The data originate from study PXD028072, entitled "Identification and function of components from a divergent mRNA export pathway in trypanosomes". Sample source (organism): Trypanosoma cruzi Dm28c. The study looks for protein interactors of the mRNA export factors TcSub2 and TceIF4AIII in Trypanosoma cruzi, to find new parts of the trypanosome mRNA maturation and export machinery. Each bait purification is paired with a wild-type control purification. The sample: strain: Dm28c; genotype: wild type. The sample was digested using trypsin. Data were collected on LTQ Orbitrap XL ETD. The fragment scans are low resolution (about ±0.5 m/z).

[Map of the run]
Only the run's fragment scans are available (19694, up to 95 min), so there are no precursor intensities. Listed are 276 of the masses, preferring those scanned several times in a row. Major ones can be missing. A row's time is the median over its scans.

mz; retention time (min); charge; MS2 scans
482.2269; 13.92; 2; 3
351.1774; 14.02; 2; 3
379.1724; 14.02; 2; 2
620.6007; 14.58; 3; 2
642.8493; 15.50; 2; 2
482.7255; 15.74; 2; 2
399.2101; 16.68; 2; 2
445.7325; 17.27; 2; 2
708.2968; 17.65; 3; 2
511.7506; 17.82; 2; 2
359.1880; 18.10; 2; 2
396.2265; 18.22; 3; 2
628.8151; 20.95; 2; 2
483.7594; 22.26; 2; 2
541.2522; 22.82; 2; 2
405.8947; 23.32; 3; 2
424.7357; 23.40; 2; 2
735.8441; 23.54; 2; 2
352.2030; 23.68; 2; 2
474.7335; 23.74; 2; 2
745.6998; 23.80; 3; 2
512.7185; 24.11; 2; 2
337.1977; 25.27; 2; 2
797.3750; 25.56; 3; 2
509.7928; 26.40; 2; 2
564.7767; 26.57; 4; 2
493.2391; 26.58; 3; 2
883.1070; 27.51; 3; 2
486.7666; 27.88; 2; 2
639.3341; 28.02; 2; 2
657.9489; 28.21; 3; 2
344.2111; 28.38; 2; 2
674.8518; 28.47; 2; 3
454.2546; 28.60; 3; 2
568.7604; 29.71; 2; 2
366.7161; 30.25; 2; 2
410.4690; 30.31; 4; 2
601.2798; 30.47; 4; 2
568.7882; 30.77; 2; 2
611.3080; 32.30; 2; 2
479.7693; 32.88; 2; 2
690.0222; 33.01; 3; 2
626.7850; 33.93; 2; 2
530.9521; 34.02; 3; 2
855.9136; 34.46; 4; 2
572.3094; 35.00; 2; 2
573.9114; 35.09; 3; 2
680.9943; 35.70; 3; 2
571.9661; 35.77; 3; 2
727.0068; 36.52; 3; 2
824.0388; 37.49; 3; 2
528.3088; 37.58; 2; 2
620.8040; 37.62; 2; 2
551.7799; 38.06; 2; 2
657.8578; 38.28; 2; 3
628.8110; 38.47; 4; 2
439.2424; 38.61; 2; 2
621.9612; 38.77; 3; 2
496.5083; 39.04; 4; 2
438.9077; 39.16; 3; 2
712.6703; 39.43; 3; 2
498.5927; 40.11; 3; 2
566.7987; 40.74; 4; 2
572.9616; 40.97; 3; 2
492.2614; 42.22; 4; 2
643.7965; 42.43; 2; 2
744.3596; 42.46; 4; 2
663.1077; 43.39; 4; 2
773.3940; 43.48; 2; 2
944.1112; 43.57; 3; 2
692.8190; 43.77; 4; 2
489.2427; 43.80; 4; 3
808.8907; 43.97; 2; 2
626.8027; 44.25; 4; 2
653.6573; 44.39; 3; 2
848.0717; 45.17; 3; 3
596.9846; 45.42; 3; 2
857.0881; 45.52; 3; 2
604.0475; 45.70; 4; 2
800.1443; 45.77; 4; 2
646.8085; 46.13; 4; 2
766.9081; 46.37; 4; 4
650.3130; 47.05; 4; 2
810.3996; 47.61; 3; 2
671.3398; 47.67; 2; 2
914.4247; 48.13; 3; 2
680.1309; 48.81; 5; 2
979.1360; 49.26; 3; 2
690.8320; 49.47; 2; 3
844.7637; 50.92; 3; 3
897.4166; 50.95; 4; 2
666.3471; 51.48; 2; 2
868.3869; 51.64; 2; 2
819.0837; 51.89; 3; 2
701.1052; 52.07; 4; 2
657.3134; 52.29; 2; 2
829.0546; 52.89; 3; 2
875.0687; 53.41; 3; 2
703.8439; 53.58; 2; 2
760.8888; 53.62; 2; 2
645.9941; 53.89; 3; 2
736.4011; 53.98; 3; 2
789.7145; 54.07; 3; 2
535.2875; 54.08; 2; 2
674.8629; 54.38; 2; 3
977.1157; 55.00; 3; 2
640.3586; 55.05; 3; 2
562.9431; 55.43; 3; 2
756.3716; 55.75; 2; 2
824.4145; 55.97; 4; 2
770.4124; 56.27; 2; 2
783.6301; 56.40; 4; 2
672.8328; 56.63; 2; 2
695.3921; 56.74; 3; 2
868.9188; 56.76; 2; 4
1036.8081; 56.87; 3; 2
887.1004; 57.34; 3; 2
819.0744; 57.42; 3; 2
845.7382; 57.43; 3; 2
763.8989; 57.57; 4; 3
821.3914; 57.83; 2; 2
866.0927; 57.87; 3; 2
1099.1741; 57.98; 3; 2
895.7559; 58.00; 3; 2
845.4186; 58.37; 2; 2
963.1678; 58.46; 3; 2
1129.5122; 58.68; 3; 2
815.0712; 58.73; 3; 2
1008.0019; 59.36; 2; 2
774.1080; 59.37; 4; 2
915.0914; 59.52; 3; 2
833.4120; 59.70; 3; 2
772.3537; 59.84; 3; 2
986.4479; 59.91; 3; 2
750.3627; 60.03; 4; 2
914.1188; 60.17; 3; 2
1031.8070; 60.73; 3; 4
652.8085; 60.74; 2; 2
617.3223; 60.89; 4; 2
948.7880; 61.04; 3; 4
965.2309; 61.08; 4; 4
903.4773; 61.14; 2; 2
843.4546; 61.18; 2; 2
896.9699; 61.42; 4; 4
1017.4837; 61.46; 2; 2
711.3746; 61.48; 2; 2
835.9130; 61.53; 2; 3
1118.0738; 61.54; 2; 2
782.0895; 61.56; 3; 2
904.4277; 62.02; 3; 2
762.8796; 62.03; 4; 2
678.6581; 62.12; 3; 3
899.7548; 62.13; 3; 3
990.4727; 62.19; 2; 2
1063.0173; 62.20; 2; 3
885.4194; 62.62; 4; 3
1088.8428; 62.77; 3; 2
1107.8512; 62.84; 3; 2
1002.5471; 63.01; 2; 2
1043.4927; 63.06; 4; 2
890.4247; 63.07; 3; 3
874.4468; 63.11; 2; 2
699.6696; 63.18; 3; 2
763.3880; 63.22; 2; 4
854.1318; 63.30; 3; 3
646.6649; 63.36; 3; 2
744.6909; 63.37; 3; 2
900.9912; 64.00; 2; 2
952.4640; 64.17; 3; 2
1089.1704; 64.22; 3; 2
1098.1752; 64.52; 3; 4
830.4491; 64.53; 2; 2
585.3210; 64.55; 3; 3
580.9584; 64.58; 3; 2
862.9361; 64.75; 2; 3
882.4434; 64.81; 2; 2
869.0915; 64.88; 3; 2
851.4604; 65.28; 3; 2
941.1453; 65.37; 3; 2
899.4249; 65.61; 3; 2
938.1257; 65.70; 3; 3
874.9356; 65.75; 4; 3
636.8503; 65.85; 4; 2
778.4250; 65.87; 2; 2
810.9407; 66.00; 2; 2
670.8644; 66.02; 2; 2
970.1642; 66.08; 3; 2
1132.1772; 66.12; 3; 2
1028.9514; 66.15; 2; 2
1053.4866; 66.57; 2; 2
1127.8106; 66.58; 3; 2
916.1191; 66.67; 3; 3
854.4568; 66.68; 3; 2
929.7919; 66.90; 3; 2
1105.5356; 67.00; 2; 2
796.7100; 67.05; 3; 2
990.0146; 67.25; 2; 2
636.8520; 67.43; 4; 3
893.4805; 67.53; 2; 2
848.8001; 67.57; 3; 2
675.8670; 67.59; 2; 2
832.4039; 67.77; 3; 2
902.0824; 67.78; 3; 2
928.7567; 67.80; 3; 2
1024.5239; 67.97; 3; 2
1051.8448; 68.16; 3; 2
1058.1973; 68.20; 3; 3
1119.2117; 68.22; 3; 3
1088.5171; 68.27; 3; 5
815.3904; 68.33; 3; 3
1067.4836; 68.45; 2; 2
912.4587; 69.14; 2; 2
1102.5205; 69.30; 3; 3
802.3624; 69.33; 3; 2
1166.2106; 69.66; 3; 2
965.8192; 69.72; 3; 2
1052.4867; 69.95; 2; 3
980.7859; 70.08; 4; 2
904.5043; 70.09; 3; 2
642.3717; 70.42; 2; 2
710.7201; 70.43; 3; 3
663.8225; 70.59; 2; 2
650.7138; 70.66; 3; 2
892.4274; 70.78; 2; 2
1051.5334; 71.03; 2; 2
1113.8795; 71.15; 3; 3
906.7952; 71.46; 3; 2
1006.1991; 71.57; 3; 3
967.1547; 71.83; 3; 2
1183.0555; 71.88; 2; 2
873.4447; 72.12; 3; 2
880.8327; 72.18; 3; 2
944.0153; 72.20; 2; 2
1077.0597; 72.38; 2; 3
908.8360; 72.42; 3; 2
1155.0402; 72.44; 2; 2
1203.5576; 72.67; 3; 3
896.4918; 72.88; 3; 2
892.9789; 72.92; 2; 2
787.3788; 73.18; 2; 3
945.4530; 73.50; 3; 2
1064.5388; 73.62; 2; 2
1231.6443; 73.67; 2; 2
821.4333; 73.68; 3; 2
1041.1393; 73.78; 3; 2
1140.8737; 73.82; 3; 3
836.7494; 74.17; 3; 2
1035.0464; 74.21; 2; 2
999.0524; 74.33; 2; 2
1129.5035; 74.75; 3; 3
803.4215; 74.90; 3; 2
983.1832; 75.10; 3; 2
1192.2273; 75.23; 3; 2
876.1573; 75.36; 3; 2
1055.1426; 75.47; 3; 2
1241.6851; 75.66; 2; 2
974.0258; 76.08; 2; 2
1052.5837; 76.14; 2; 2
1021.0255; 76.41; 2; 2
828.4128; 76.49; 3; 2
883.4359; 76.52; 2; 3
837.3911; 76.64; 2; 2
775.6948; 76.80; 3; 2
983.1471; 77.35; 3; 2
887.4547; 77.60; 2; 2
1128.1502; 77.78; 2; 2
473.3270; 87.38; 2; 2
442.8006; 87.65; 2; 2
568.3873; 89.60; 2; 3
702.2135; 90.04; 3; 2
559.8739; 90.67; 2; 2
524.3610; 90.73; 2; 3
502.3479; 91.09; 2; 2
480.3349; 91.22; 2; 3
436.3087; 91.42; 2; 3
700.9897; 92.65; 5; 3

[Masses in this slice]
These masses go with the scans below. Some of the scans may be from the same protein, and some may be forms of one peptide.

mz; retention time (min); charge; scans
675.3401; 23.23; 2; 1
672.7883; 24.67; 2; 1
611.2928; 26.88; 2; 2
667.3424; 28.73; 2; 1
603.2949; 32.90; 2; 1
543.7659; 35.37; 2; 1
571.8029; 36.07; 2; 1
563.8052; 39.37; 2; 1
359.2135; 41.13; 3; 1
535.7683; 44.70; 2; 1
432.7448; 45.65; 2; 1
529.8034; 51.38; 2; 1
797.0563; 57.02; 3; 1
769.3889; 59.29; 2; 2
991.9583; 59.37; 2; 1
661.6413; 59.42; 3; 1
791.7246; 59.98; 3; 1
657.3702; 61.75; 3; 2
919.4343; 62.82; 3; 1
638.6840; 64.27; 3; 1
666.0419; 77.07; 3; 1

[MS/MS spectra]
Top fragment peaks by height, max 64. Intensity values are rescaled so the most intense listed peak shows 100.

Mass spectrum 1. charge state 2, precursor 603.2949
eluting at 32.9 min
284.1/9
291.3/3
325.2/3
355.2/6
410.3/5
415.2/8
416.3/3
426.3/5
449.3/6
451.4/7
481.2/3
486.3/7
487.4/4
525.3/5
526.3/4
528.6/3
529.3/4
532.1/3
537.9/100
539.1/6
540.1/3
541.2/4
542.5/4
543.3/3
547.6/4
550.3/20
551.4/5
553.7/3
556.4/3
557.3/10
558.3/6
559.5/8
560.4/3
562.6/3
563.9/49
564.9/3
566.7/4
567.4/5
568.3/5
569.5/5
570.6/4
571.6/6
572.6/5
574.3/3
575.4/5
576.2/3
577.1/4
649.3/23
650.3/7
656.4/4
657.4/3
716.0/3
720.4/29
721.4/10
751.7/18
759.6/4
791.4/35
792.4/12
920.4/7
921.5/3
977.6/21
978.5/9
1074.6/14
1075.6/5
Peptide: MPGEAAVTSAGSK 99%
Explained peaks: {"y3+": 291.3, "y7++": 325.2, "b4+": 415.2, "b4+ 13C": 416.3, "y5+": 449.3, "b5+": 486.3, "y12++": 537.9, "y6+": 550.3, "y6+ 13C": 551.4, "b6+": 557.3, "y7+": 649.3, "y7+ 13C": 650.3, "b7+": 656.4, "y8+": 720.4, "y8+ 13C": 721.4, "y9+": 791.4, "y9+ 13C": 792.4, "y10+": 920.4, "y10+ 13C": 921.5, "y11+": 977.6, "y11+ 13C": 978.5, "y12+": 1074.6, "y12+ 13C": 1075.6}

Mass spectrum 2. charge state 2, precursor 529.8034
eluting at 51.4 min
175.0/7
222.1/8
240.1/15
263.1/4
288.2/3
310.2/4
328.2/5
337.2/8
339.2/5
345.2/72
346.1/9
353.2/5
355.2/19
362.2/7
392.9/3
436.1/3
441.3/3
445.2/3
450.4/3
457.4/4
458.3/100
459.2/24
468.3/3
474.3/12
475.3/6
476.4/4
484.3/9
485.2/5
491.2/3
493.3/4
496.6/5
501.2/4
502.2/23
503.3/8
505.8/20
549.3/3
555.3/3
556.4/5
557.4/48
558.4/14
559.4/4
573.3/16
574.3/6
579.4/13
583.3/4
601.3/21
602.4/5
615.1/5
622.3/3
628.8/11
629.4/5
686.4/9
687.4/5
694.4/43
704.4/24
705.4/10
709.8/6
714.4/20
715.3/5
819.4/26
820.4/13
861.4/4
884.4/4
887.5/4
Peptide: [Gln->pyro-Glu]-QKDFVIGIR 99%
Explained peaks: {"y1+": 175.0, "b2-H2O+": 222.1, "b2+": 240.1, "y2+": 288.2, "y3-NH3+": 328.2, "b3-H2O+": 337.2, "y3+": 345.2, "b3+": 355.2, "y4-NH3+": 441.3, "y4+": 458.3, "y4+ 13C": 459.2, "y8++ or a4+": 474.3, "b4-H2O+": 484.3, "b4+": 502.2, "b4+ 13C": 503.3, "y5+": 557.4, "y5+ 13C": 558.4, "a5+": 573.3, "b5-H2O+": 583.3, "b5+": 601.3, "b5+ 13C": 602.4, "a6+ or y6-H2O+": 686.4, "y6+": 704.4, "y6+ 13C": 705.4, "b6+": 714.4, "b6+ 13C": 715.3, "y7+": 819.4, "y7+ 13C": 820.4, "b8+": 884.4}

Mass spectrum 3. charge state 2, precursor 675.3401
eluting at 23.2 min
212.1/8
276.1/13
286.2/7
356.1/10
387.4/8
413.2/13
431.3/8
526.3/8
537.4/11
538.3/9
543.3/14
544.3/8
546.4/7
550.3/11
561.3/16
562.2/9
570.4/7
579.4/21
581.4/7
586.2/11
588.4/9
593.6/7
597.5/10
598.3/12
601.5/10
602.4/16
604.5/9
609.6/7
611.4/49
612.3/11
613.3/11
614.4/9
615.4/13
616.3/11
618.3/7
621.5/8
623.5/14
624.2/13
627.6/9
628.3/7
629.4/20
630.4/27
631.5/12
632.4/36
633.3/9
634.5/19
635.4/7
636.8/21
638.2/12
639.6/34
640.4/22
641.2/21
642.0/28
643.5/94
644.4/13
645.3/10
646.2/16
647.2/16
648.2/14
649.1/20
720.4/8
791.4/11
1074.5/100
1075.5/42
Compared with scan 1, the neutral mass is about 144.09 Da heavier. Recurring here: that scan's y6+, y7+, y8+, y9+ and y12+. Shifted by that mass: that scan's b5+ to 630.4 (b6+ here).
Peptide: KM[Oxidation]PGEAAVTSAGSK 99%
Explained peaks: {"b2+": 276.1, "b3-NH3+": 356.1, "y9-H2O++": 387.4, "b4-NH3+": 413.2, "y5-H2O+": 431.3, "y6+": 550.3, "y13++": 611.4, "b6-NH3+": 613.3, "b6+": 630.4, "b6+ 13C": 631.5, "y7-NH3+": 632.4, "y7-NH3+ 13C": 633.3, "y7+": 649.1, "y8+": 720.4, "y9+": 791.4, "y12+": 1074.5, "y12+ 13C": 1075.5}

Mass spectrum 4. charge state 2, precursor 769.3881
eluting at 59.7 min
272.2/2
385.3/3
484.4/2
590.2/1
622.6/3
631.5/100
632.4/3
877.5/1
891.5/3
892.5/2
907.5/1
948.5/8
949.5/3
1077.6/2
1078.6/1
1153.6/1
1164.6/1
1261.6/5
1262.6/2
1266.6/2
Peptide: FEPSEGPYFVLPR 99%
Explained peaks: {"y2+": 272.2, "y3+": 385.3, "y4+": 484.4, "b5+": 590.2, "y11-H2O++": 622.6, "y5+ or y11++": 631.5, "y7+": 891.5, "y7+ 13C": 892.5, "y8+": 948.5, "y8+ 13C": 949.5, "y9+": 1077.6, "y9+ 13C": 1078.6, "b10+": 1153.6, "y11+": 1261.6, "y11+ 13C": 1262.6, "b11+": 1266.6}

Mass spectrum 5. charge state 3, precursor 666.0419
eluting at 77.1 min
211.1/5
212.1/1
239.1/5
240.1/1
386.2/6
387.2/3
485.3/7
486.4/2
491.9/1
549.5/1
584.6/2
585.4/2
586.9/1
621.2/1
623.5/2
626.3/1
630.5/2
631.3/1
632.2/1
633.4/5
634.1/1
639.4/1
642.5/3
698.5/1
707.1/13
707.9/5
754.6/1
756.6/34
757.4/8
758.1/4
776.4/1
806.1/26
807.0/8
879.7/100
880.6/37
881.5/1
Peptide: [Delta:H(2)C(2)]-VLFVVEDADEVIRPLQK 80%
Explained peaks: {"a2+": 211.1, "b2+": 239.1, "b3+": 386.2, "y11-H2O++": 633.4, "y11++": 642.5, "y12++": 707.1, "y13++ or b13++": 756.6, "y14++": 806.1, "y15++": 879.7}

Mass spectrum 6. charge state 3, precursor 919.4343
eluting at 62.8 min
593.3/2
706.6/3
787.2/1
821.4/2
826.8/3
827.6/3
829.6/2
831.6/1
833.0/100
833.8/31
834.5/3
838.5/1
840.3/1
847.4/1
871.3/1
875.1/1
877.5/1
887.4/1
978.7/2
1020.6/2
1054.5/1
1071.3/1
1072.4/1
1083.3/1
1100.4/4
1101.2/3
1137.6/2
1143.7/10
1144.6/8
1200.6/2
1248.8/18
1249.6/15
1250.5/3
Peptide: FIPISGWQGDNMIDKSENMPWYK 90%
Explained peaks: {"y21+++": 833.0, "y18++": 1100.4, "y19++": 1143.7, "y21++": 1248.8}

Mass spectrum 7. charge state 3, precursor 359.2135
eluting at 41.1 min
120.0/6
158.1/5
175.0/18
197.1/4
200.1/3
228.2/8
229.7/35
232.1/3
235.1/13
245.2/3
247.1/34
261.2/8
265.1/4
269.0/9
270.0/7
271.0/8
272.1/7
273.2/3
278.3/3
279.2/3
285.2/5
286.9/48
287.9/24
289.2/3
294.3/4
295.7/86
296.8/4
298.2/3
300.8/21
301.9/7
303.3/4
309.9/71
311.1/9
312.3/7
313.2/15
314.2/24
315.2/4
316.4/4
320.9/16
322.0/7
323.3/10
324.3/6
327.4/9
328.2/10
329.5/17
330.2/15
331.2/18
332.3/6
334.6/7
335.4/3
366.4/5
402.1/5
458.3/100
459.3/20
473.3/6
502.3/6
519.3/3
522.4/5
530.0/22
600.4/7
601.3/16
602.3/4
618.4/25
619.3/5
Compared with scan 2, this peptide measures about 17.03 Da heavier. The peaks in common include scan 2's y1+ and y4+. Moved by the same mass: that scan's b4+ to 519.3, b5+ to 618.4.
Peptide: QKDFVIGIR 95%
Explained peaks: {"imm(F)": 120.0, "y1+": 175.0, "y4++": 229.7, "y5++": 279.2, "b5-H2O++": 300.8, "b5++": 309.9, "y3-NH3+": 328.2, "y4+": 458.3, "y4+ 13C": 459.3, "b4+": 519.3, "b5+": 618.4, "b5+ 13C": 619.3}

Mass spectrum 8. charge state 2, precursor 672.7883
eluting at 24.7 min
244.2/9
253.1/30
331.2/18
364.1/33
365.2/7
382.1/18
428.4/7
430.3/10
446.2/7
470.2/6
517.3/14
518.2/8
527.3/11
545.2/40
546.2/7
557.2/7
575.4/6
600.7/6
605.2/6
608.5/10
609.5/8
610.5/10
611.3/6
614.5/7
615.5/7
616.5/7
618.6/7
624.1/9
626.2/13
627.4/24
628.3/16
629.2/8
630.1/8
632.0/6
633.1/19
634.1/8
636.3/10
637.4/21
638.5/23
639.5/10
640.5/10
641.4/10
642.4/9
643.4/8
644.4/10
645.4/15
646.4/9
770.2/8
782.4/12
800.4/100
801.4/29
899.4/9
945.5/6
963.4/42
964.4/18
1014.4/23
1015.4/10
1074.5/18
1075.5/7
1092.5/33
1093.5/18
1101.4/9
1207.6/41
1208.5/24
Peptide: HDEYPQEDSPK 99%
Explained peaks: {"y2+": 244.2, "b2+": 253.1, "y3+": 331.2, "b3-H2O+": 364.1, "b3-H2O+ 13C": 365.2, "b3+": 382.1, "y4-H2O+": 428.4, "y4+": 446.2, "a4+": 517.3, "b4-H2O+": 527.3, "b4+": 545.2, "b4+ 13C": 546.2, "y5-H2O+": 557.2, "y5+": 575.4, "b6+": 770.2, "y7-H2O+": 782.4, "y7+": 800.4, "y7+ 13C": 801.4, "b7+": 899.4, "y8-H2O+": 945.5, "y8+": 963.4, "y8+ 13C": 964.4, "b8+": 1014.4, "b8+ 13C": 1015.4, "y9-H2O+": 1074.5, "y9+": 1092.5, "y9+ 13C": 1093.5, "b9+": 1101.4, "y10+": 1207.6, "y10+ 13C": 1208.5}

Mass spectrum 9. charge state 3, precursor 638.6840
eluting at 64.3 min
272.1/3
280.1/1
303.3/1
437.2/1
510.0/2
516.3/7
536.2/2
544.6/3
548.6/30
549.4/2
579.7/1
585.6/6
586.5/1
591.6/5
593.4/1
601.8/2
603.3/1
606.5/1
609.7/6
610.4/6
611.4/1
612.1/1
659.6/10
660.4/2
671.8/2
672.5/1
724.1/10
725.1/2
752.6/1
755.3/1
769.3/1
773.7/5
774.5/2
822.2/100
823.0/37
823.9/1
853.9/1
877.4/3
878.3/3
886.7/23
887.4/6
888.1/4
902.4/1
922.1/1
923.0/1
Peptide: AAEPVEVMLTLTQLDKR 99%
Explained peaks: {"b3+": 272.1, "y9++": 544.6, "y14+++": 548.6, "y15+++": 591.6, "y11++ or y5+": 659.6, "y12++": 724.1, "y13++": 773.7, "y14++": 822.2, "y15++": 886.7}

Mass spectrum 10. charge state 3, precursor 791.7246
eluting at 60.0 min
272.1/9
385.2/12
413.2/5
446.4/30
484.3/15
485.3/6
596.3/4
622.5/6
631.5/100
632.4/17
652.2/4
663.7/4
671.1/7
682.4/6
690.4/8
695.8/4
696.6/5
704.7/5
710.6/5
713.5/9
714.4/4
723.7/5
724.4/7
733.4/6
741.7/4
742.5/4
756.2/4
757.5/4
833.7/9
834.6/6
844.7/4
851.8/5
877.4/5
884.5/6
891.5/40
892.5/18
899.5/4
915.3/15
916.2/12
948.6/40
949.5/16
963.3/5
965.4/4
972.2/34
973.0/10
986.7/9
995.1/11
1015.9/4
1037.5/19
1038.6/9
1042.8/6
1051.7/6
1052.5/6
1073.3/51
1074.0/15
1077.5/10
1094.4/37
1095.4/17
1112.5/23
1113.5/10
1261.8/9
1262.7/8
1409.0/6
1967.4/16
Against scan 4, the neutral mass is about 835.39 Da heavier. The peaks in common include scan 4's y3+, y4+, y7+, y8+, y9+ and y11+.
Peptide: EVAMNYKFEPSEGPYFVLPR 99%
Explained peaks: {"y2+ or a3+": 272.1, "y3+": 385.2, "b4-H2O+": 413.2, "y7++": 446.4, "y4+": 484.3, "y4+ 13C": 485.3, "b10-H2O++": 596.3, "y11-H2O++": 622.5, "y5+ or y11++": 631.5, "b6-H2O+": 690.4, "y12++": 695.8, "b12++": 713.5, "b13++": 741.7, "y14++": 833.7, "y7+": 891.5, "y7+ 13C": 892.5, "y15++": 915.3, "y8+": 948.6, "y8+ 13C": 949.5, "b8-H2O+": 965.4, "y16++": 972.2, "b17++": 995.1, "y17++": 1037.5, "b18++": 1051.7, "y18++": 1073.3, "y9+": 1077.5, "b9-H2O+": 1094.4, "b9-H2O+ 13C": 1095.4, "b9+": 1112.5, "b9+ 13C": 1113.5, "y11+": 1261.8, "y11+ 13C": 1262.7}

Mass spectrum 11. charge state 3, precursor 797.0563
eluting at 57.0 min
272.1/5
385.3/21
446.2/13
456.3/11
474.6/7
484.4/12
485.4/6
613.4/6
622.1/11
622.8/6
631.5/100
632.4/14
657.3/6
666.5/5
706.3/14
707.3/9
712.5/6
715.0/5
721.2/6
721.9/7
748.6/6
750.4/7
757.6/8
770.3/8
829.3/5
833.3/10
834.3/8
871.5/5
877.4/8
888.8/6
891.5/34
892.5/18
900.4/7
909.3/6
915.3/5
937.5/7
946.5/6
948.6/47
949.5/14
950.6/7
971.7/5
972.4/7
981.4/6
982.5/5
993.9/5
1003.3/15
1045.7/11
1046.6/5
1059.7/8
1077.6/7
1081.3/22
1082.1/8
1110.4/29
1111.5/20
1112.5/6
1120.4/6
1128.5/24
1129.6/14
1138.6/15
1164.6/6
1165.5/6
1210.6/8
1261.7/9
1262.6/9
Relative to scan 10, the neutral mass is about 16.00 Da heavier. Recurring here: that scan's y3+, y4+, y7+, y7++, y8+, y9+, y11+ and y14++. Shifted by that mass, divided by the ion's charge: that scan's b9+ to 1128.5, b17++ to 1003.3, b18++ to 1059.7, y17++ to 1045.7, y18++ to 1081.3.
Peptide: EVAM[Oxidation]NYKFEPSEGPYFVLPR 99%
Explained peaks: {"y3+": 385.3, "y7++": 446.2, "y4+": 484.4, "y5+": 631.5, "y5+ 13C": 632.4, "b6-H2O+": 706.3, "y14++": 833.3, "y7+": 891.5, "y7+ 13C": 892.5, "y8+": 948.6, "y8+ 13C": 949.5, "b8-H2O+": 981.4, "b17-H2O++": 993.9, "b17++": 1003.3, "y17++": 1045.7, "b18++": 1059.7, "y9+": 1077.6, "y18++": 1081.3, "b9-H2O+": 1110.4, "b9+": 1128.5, "b9+ 13C": 1129.6, "y10+": 1164.6, "y10+ 13C": 1165.5, "y11+": 1261.7, "y11+ 13C": 1262.6}

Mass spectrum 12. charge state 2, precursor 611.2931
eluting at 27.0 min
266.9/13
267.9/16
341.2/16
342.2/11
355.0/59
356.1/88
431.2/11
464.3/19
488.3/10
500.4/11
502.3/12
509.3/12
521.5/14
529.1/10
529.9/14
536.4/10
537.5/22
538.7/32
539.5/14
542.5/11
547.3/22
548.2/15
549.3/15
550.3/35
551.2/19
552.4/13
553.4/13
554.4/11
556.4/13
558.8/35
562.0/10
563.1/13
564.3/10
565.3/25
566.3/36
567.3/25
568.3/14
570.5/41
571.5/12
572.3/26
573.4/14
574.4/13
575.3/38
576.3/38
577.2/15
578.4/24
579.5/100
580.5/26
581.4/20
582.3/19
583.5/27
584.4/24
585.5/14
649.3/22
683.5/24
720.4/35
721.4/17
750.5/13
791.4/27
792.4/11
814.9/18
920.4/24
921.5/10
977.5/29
Compared with scan 1, this peptide measures about 16.00 Da heavier. The peaks in common include that scan's y6+, y7+, y8+, y9+, y10+ and y11+. Moved by the same mass: scan 1's b5+ to 502.3.
Peptide: M[Oxidation]PGEAAVTSAGSK 90%
Explained peaks: {"b4+ or y5-H2O+": 431.2, "b5+": 502.3, "y6+": 550.3, "y7+": 649.3, "y8+": 720.4, "y8+ 13C": 721.4, "y9+": 791.4, "y9+ 13C": 792.4, "y10+": 920.4, "y10+ 13C": 921.5, "y11+": 977.5}

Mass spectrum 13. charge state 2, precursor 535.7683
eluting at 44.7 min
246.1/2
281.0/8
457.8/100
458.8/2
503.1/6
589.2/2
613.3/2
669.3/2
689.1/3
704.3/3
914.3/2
Peptide: GVPLDMPDAR 99%
Explained peaks: {"y2+": 246.1, "y8++": 457.8, "y5+": 589.2, "b6+": 613.3, "y6+": 704.3, "y8+": 914.3}

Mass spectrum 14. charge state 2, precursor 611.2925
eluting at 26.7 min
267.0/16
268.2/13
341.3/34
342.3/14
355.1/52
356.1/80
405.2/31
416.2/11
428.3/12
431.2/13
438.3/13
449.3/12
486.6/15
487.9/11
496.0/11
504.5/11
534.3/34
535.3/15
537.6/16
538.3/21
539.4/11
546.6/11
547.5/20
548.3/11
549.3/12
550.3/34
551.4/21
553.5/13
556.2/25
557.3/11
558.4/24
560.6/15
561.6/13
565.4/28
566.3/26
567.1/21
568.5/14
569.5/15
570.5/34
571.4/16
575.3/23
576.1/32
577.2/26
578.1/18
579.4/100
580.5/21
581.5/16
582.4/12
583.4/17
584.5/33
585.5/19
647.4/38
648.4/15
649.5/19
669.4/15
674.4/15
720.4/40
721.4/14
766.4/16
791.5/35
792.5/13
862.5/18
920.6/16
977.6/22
Same precursor as scan 12 and at about the same time. The peaks in common include that scan's y6+, y7+, y8+, y9+, y10+ and y11+.
Peptide: M[Oxidation]PGEAAVTSAGSK 90%
Explained peaks: {"b4+": 431.2, "y5+": 449.3, "y6+": 550.3, "y7+": 649.5, "y8+": 720.4, "y8+ 13C": 721.4, "y9+": 791.5, "y9+ 13C": 792.5, "y10+": 920.6, "y11+": 977.6}

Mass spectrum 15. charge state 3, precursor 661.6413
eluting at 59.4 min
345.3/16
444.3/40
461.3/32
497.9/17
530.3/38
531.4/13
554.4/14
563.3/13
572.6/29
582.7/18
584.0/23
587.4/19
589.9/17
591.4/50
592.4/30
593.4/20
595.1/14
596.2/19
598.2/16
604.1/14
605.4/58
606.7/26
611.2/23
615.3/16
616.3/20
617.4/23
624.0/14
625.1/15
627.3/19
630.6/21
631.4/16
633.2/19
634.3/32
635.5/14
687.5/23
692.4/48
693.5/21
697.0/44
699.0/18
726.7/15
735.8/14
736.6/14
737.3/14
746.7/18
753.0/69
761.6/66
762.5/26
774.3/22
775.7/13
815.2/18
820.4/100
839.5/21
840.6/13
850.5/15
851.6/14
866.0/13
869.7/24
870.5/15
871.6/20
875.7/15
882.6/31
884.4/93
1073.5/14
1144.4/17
Peptide: NSSGDPESPSDAFTFVVAR 99%
Explained peaks: {"y3+": 345.3, "y4+": 444.3, "b5+": 461.3, "y5+": 591.4, "y11++": 605.4, "y6+": 692.4, "y6+ 13C": 693.5, "b14++": 697.0, "b15-H2O++ or y14++": 761.6, "b8+": 774.3, "y7+": 839.5, "y7+ 13C": 840.6, "b17++": 869.7, "b9+": 871.6, "b11+": 1073.5, "b12+": 1144.4}

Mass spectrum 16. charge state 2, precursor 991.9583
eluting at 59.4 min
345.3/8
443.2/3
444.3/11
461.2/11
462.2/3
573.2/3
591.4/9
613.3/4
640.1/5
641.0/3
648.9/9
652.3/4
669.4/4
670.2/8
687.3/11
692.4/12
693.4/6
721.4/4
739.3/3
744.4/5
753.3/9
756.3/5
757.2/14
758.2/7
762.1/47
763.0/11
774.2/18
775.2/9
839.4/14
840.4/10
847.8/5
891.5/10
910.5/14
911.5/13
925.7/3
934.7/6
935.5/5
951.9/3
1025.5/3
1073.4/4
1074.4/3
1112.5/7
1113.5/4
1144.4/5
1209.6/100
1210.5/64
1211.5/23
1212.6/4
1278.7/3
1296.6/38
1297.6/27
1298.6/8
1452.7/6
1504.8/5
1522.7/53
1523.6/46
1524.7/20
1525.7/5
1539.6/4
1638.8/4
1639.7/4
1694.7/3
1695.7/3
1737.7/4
The same neutral mass as scan 15, in a different charge state and at about the same time. The peaks in common include scan 15's b8+, b11+, b12+, y3+, y4+, y5+, y6+ and y7+.
Peptide: NSSGDPESPSDAFTFVVAR 99%
Explained peaks: {"y3+": 345.3, "b5-H2O+": 443.2, "y4+": 444.3, "b5+": 461.2, "b5+ 13C": 462.2, "y5+": 591.4, "y12++": 648.9, "b7-H2O+": 669.4, "b7-NH3+": 670.2, "b7+": 687.3, "y6+": 692.4, "y6+ 13C": 693.4, "b8-H2O+": 756.3, "b8-NH3+": 757.2, "b8-NH3+ 13C": 758.2, "y14++": 762.1, "b8+": 774.2, "b8+ 13C": 775.2, "y7+": 839.4, "y7+ 13C": 840.4, "y16++": 847.8, "y17++": 891.5, "y8+": 910.5, "y9+": 1025.5, "b11+": 1073.4, "b11+ 13C": 1074.4, "y10+": 1112.5, "y10+ 13C": 1113.5, "b12+": 1144.4, "y11+": 1209.6, "y11+ 13C": 1210.5, "y12-H2O+": 1278.7, "y12+": 1296.6, "y12+ 13C": 1297.6, "y14-H2O+": 1504.8, "y14+": 1522.7, "y14+ 13C": 1523.6, "b15+": 1539.6, "b16+": 1638.8, "b16+ 13C": 1639.7, "y16+": 1694.7, "y16+ 13C": 1695.7, "b17+": 1737.7}

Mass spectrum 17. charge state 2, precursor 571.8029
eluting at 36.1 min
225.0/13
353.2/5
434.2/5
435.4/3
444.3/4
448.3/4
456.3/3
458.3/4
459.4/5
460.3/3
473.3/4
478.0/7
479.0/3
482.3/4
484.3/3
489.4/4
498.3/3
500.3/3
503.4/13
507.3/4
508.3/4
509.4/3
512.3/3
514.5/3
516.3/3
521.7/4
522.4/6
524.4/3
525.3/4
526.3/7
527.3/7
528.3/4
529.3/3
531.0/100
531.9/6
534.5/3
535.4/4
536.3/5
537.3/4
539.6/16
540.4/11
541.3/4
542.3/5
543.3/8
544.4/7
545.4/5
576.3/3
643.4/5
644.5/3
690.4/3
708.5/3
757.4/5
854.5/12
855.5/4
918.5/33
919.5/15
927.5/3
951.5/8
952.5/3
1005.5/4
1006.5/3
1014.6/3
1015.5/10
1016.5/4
Peptide: HSPLM[Oxidation]ISVSR 95%
Explained peaks: {"b2+": 225.0, "y4+": 448.3, "y9++": 503.4, "y5-H2O+": 543.3, "y6-H2O+": 690.4, "y6+": 708.5, "y8+": 918.5, "y8+ 13C": 919.5, "b9-NH3+": 951.5, "b9-NH3+ 13C": 952.5, "y9+": 1005.5, "y9+ 13C": 1006.5}

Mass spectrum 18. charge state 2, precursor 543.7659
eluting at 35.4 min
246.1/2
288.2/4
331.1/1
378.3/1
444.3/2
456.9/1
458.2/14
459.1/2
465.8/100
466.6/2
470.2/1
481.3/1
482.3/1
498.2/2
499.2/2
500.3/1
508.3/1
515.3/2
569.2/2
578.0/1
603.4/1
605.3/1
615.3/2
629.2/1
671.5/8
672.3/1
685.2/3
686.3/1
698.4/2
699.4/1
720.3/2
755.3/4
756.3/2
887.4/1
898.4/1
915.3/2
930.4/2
Peptide: GVPLDM[Oxidation]PDAR 99%
Explained peaks: {"y2+": 246.1, "y4+": 458.2, "y4+ 13C": 459.1, "y8++": 465.8, "a7+": 698.4}

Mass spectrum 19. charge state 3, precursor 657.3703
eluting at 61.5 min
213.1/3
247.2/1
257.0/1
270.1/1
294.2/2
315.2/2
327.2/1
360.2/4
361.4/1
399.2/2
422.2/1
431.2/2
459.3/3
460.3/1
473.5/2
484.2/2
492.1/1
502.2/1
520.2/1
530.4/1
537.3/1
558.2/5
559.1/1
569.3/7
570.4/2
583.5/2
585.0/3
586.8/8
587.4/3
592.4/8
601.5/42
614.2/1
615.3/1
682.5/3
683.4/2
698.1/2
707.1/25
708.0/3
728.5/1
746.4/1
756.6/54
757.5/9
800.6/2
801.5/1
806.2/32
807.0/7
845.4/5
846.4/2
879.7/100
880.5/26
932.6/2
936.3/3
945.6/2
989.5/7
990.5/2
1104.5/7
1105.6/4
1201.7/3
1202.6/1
Peptide: VLFVVEDADEVIRPLQK 90%
Explained peaks: {"b2+": 213.1, "b3+": 360.2, "a4+": 431.2, "b4+": 459.3, "b4+ 13C": 460.3, "b5+": 558.2, "b5+ 13C": 559.1, "y10++": 585.0, "y15+++": 586.8, "y12++": 707.1, "y13++": 756.6, "y14++": 806.2, "y15++": 879.7, "y16++": 936.3}

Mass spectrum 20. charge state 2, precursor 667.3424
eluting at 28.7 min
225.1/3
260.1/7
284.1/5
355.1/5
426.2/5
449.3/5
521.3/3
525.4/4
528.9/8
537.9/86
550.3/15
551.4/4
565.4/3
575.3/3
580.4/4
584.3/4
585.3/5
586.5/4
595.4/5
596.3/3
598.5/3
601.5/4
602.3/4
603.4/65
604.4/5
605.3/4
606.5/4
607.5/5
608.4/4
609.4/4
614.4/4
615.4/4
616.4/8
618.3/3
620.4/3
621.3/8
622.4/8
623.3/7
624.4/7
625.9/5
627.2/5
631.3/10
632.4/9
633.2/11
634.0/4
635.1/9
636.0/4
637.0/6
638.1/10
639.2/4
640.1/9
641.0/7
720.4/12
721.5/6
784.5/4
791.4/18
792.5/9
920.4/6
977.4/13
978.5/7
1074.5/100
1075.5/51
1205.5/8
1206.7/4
Against scan 3, this peptide measures about 16.00 Da lighter. Shared peaks include that scan's y6+, y8+, y9+ and y12+. Moved by the same mass, divided by the ion's charge: that scan's b2+ to 260.1, b6+ to 614.4, y13++ to 603.4.
Peptide: KMPGEAAVTSAGSK 99%
Explained peaks: {"b2+": 260.1, "y5+": 449.3, "y12-H2O++": 528.9, "y12++": 537.9, "y6+": 550.3, "y6+ 13C": 551.4, "y13++": 603.4, "b6+": 614.4, "y7-H2O+": 631.3, "y8+": 720.4, "y8+ 13C": 721.5, "y9+": 791.4, "y9+ 13C": 792.5, "y10+": 920.4, "y11+": 977.4, "y11+ 13C": 978.5, "y12+": 1074.5, "y12+ 13C": 1075.5, "y13+": 1205.5, "y13+ 13C": 1206.7}

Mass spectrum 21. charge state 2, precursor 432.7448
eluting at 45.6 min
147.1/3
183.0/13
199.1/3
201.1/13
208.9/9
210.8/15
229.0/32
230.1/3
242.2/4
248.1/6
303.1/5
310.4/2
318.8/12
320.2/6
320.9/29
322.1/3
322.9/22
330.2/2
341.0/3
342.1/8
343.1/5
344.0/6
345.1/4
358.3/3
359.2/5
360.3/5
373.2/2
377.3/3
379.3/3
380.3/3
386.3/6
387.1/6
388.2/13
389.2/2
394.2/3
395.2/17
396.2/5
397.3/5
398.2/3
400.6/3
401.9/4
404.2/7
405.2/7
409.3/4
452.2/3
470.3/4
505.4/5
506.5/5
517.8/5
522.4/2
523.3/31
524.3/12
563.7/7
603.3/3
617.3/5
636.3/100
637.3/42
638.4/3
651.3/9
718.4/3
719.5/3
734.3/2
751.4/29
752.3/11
Peptide: LDIQFTK 99%
Explained peaks: {"y1+": 147.1, "a2+": 201.1, "b2+": 229.0, "y2+": 248.1, "y5++": 318.8, "b3+": 342.1, "y3+": 395.2, "y3+ 13C": 396.2, "b4-H2O+": 452.2, "b4+": 470.3, "y4+": 523.3, "y4+ 13C": 524.3, "b5+": 617.3, "y5+": 636.3, "y5+ 13C": 637.3, "b6+": 718.4, "y6-NH3+": 734.3, "y6+": 751.4, "y6+ 13C": 752.3}

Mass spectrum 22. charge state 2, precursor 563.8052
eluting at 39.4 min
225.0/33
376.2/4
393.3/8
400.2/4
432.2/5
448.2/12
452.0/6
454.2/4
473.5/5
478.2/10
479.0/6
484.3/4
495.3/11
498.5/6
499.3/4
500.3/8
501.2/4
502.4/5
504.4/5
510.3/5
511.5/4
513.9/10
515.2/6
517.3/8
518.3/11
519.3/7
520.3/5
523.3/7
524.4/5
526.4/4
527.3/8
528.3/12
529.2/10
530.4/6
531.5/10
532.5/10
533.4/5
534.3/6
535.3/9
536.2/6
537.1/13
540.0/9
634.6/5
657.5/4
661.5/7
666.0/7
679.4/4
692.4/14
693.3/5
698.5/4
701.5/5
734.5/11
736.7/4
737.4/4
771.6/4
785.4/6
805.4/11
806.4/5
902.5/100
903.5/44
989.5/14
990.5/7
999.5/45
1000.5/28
Against scan 17, this peptide measures about 16.00 Da lighter. Recurring here: scan 17's b2+ and y4+. Shifted by that mass, divided by the ion's charge: that scan's y6+ to 692.4, y8+ to 902.5, y9+ to 989.5, y9++ to 495.3.
Peptide: HSPLMISVSR 99%
Explained peaks: {"b2+": 225.0, "y4+": 448.2, "y9++": 495.3, "b6+": 679.4, "y6+": 692.4, "y6+ 13C": 693.3, "y7+": 805.4, "y7+ 13C": 806.4, "y8+": 902.5, "y8+ 13C": 903.5, "y9+": 989.5, "y9+ 13C": 990.5}

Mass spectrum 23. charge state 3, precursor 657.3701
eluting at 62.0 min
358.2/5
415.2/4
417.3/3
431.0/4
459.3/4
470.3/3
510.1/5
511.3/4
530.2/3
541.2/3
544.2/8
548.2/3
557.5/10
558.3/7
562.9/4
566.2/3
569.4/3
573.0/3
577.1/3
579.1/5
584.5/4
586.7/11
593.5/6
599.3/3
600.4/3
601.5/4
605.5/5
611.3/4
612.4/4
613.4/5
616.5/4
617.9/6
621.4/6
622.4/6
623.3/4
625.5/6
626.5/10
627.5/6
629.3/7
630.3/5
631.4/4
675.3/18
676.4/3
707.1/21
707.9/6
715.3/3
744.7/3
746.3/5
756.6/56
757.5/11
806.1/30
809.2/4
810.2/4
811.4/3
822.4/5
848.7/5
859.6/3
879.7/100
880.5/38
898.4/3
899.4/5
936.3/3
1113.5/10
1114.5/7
Same precursor as scan 19 and at about the same time. The peaks in common include scan 19's b4+, y12++, y13++, y14++, y15++ and y15+++.
Peptide: VLFVVEDADEVIRPLQK 90%
Explained peaks: {"b4+": 459.3, "y15+++": 586.7, "y12++": 707.1, "y13++": 756.6, "y14++": 806.1, "y15++": 879.7}

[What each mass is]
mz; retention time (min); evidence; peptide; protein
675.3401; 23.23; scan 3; KM[Oxidation]PGEAAVTSAGSK; Cytoskeleton-associated protein CAP5.5 (V5DES7)
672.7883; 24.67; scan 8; HDEYPQEDSPK; Cytoskeleton-associated protein CAP5.5 (V5DES7)
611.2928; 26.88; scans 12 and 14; M[Oxidation]PGEAAVTSAGSK; Cytoskeleton-associated protein CAP5.5 (V5DES7)
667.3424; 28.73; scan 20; KMPGEAAVTSAGSK; Cytoskeleton-associated protein CAP5.5 (V5DES7)
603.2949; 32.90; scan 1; MPGEAAVTSAGSK; Cytoskeleton-associated protein CAP5.5 (V5DES7)
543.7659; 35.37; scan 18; GVPLDM[Oxidation]PDAR; Cytoskeleton-associated protein CAP5.5 (V5DES7)
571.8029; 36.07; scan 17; HSPLM[Oxidation]ISVSR; Cytoskeleton-associated protein CAP5.5 (V5DES7)
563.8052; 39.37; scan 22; HSPLMISVSR; Cytoskeleton-associated protein CAP5.5 (V5DES7)
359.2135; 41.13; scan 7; QKDFVIGIR; Cytoskeleton-associated protein CAP5.5 (V5DES7)
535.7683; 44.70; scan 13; GVPLDMPDAR; Cytoskeleton-associated protein CAP5.5 (V5DES7)
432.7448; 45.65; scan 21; LDIQFTK; Cytoskeleton-associated protein CAP5.5 (V5DES7)
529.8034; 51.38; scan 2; [Gln->pyro-Glu]-QKDFVIGIR; Cytoskeleton-associated protein CAP5.5 (V5DES7)
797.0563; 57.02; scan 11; EVAM[Oxidation]NYKFEPSEGPYFVLPR; Cytoskeleton-associated protein CAP5.5 (V5DES7)
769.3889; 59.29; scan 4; FEPSEGPYFVLPR; Cytoskeleton-associated protein CAP5.5 (V5DES7)
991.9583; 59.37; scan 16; NSSGDPESPSDAFTFVVAR; Cytoskeleton-associated protein CAP5.5 (V5DES7)
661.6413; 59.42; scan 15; NSSGDPESPSDAFTFVVAR; Cytoskeleton-associated protein CAP5.5 (V5DES7)
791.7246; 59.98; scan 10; EVAMNYKFEPSEGPYFVLPR; Cytoskeleton-associated protein CAP5.5 (V5DES7)
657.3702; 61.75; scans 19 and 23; VLFVVEDADEVIRPLQK; Cytoskeleton-associated protein CAP5.5 (V5DES7)
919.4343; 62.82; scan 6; FIPISGWQGDNMIDKSENMPWYK; Elongation factor 1-alpha (Ef-1-alpha) (V5DGZ5)
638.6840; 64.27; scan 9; AAEPVEVMLTLTQLDKR; Cytoskeleton-associated protein CAP5.5 (V5DES7)
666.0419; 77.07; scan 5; [Delta:H(2)C(2)]-VLFVVEDADEVIRPLQK (uncertain); Cytoskeleton-associated protein CAP5.5 (V5DES7), if the peptide is right

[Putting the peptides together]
- Scans 1, 2, 3, 4, 7, 8, 9, 10, 11, 12, 13, 14, 15, 16, 17, 18, 19, 20, 21, 22 and 23: 12 peptides of Cytoskeleton-associated protein CAP5.5 (TCDM_05540, V5DES7). These scans cover residues 550-586, 597-635, 646-654, 663-669, 681-711 and 756-766 of its 792 residues. Scan 5 may belong here too.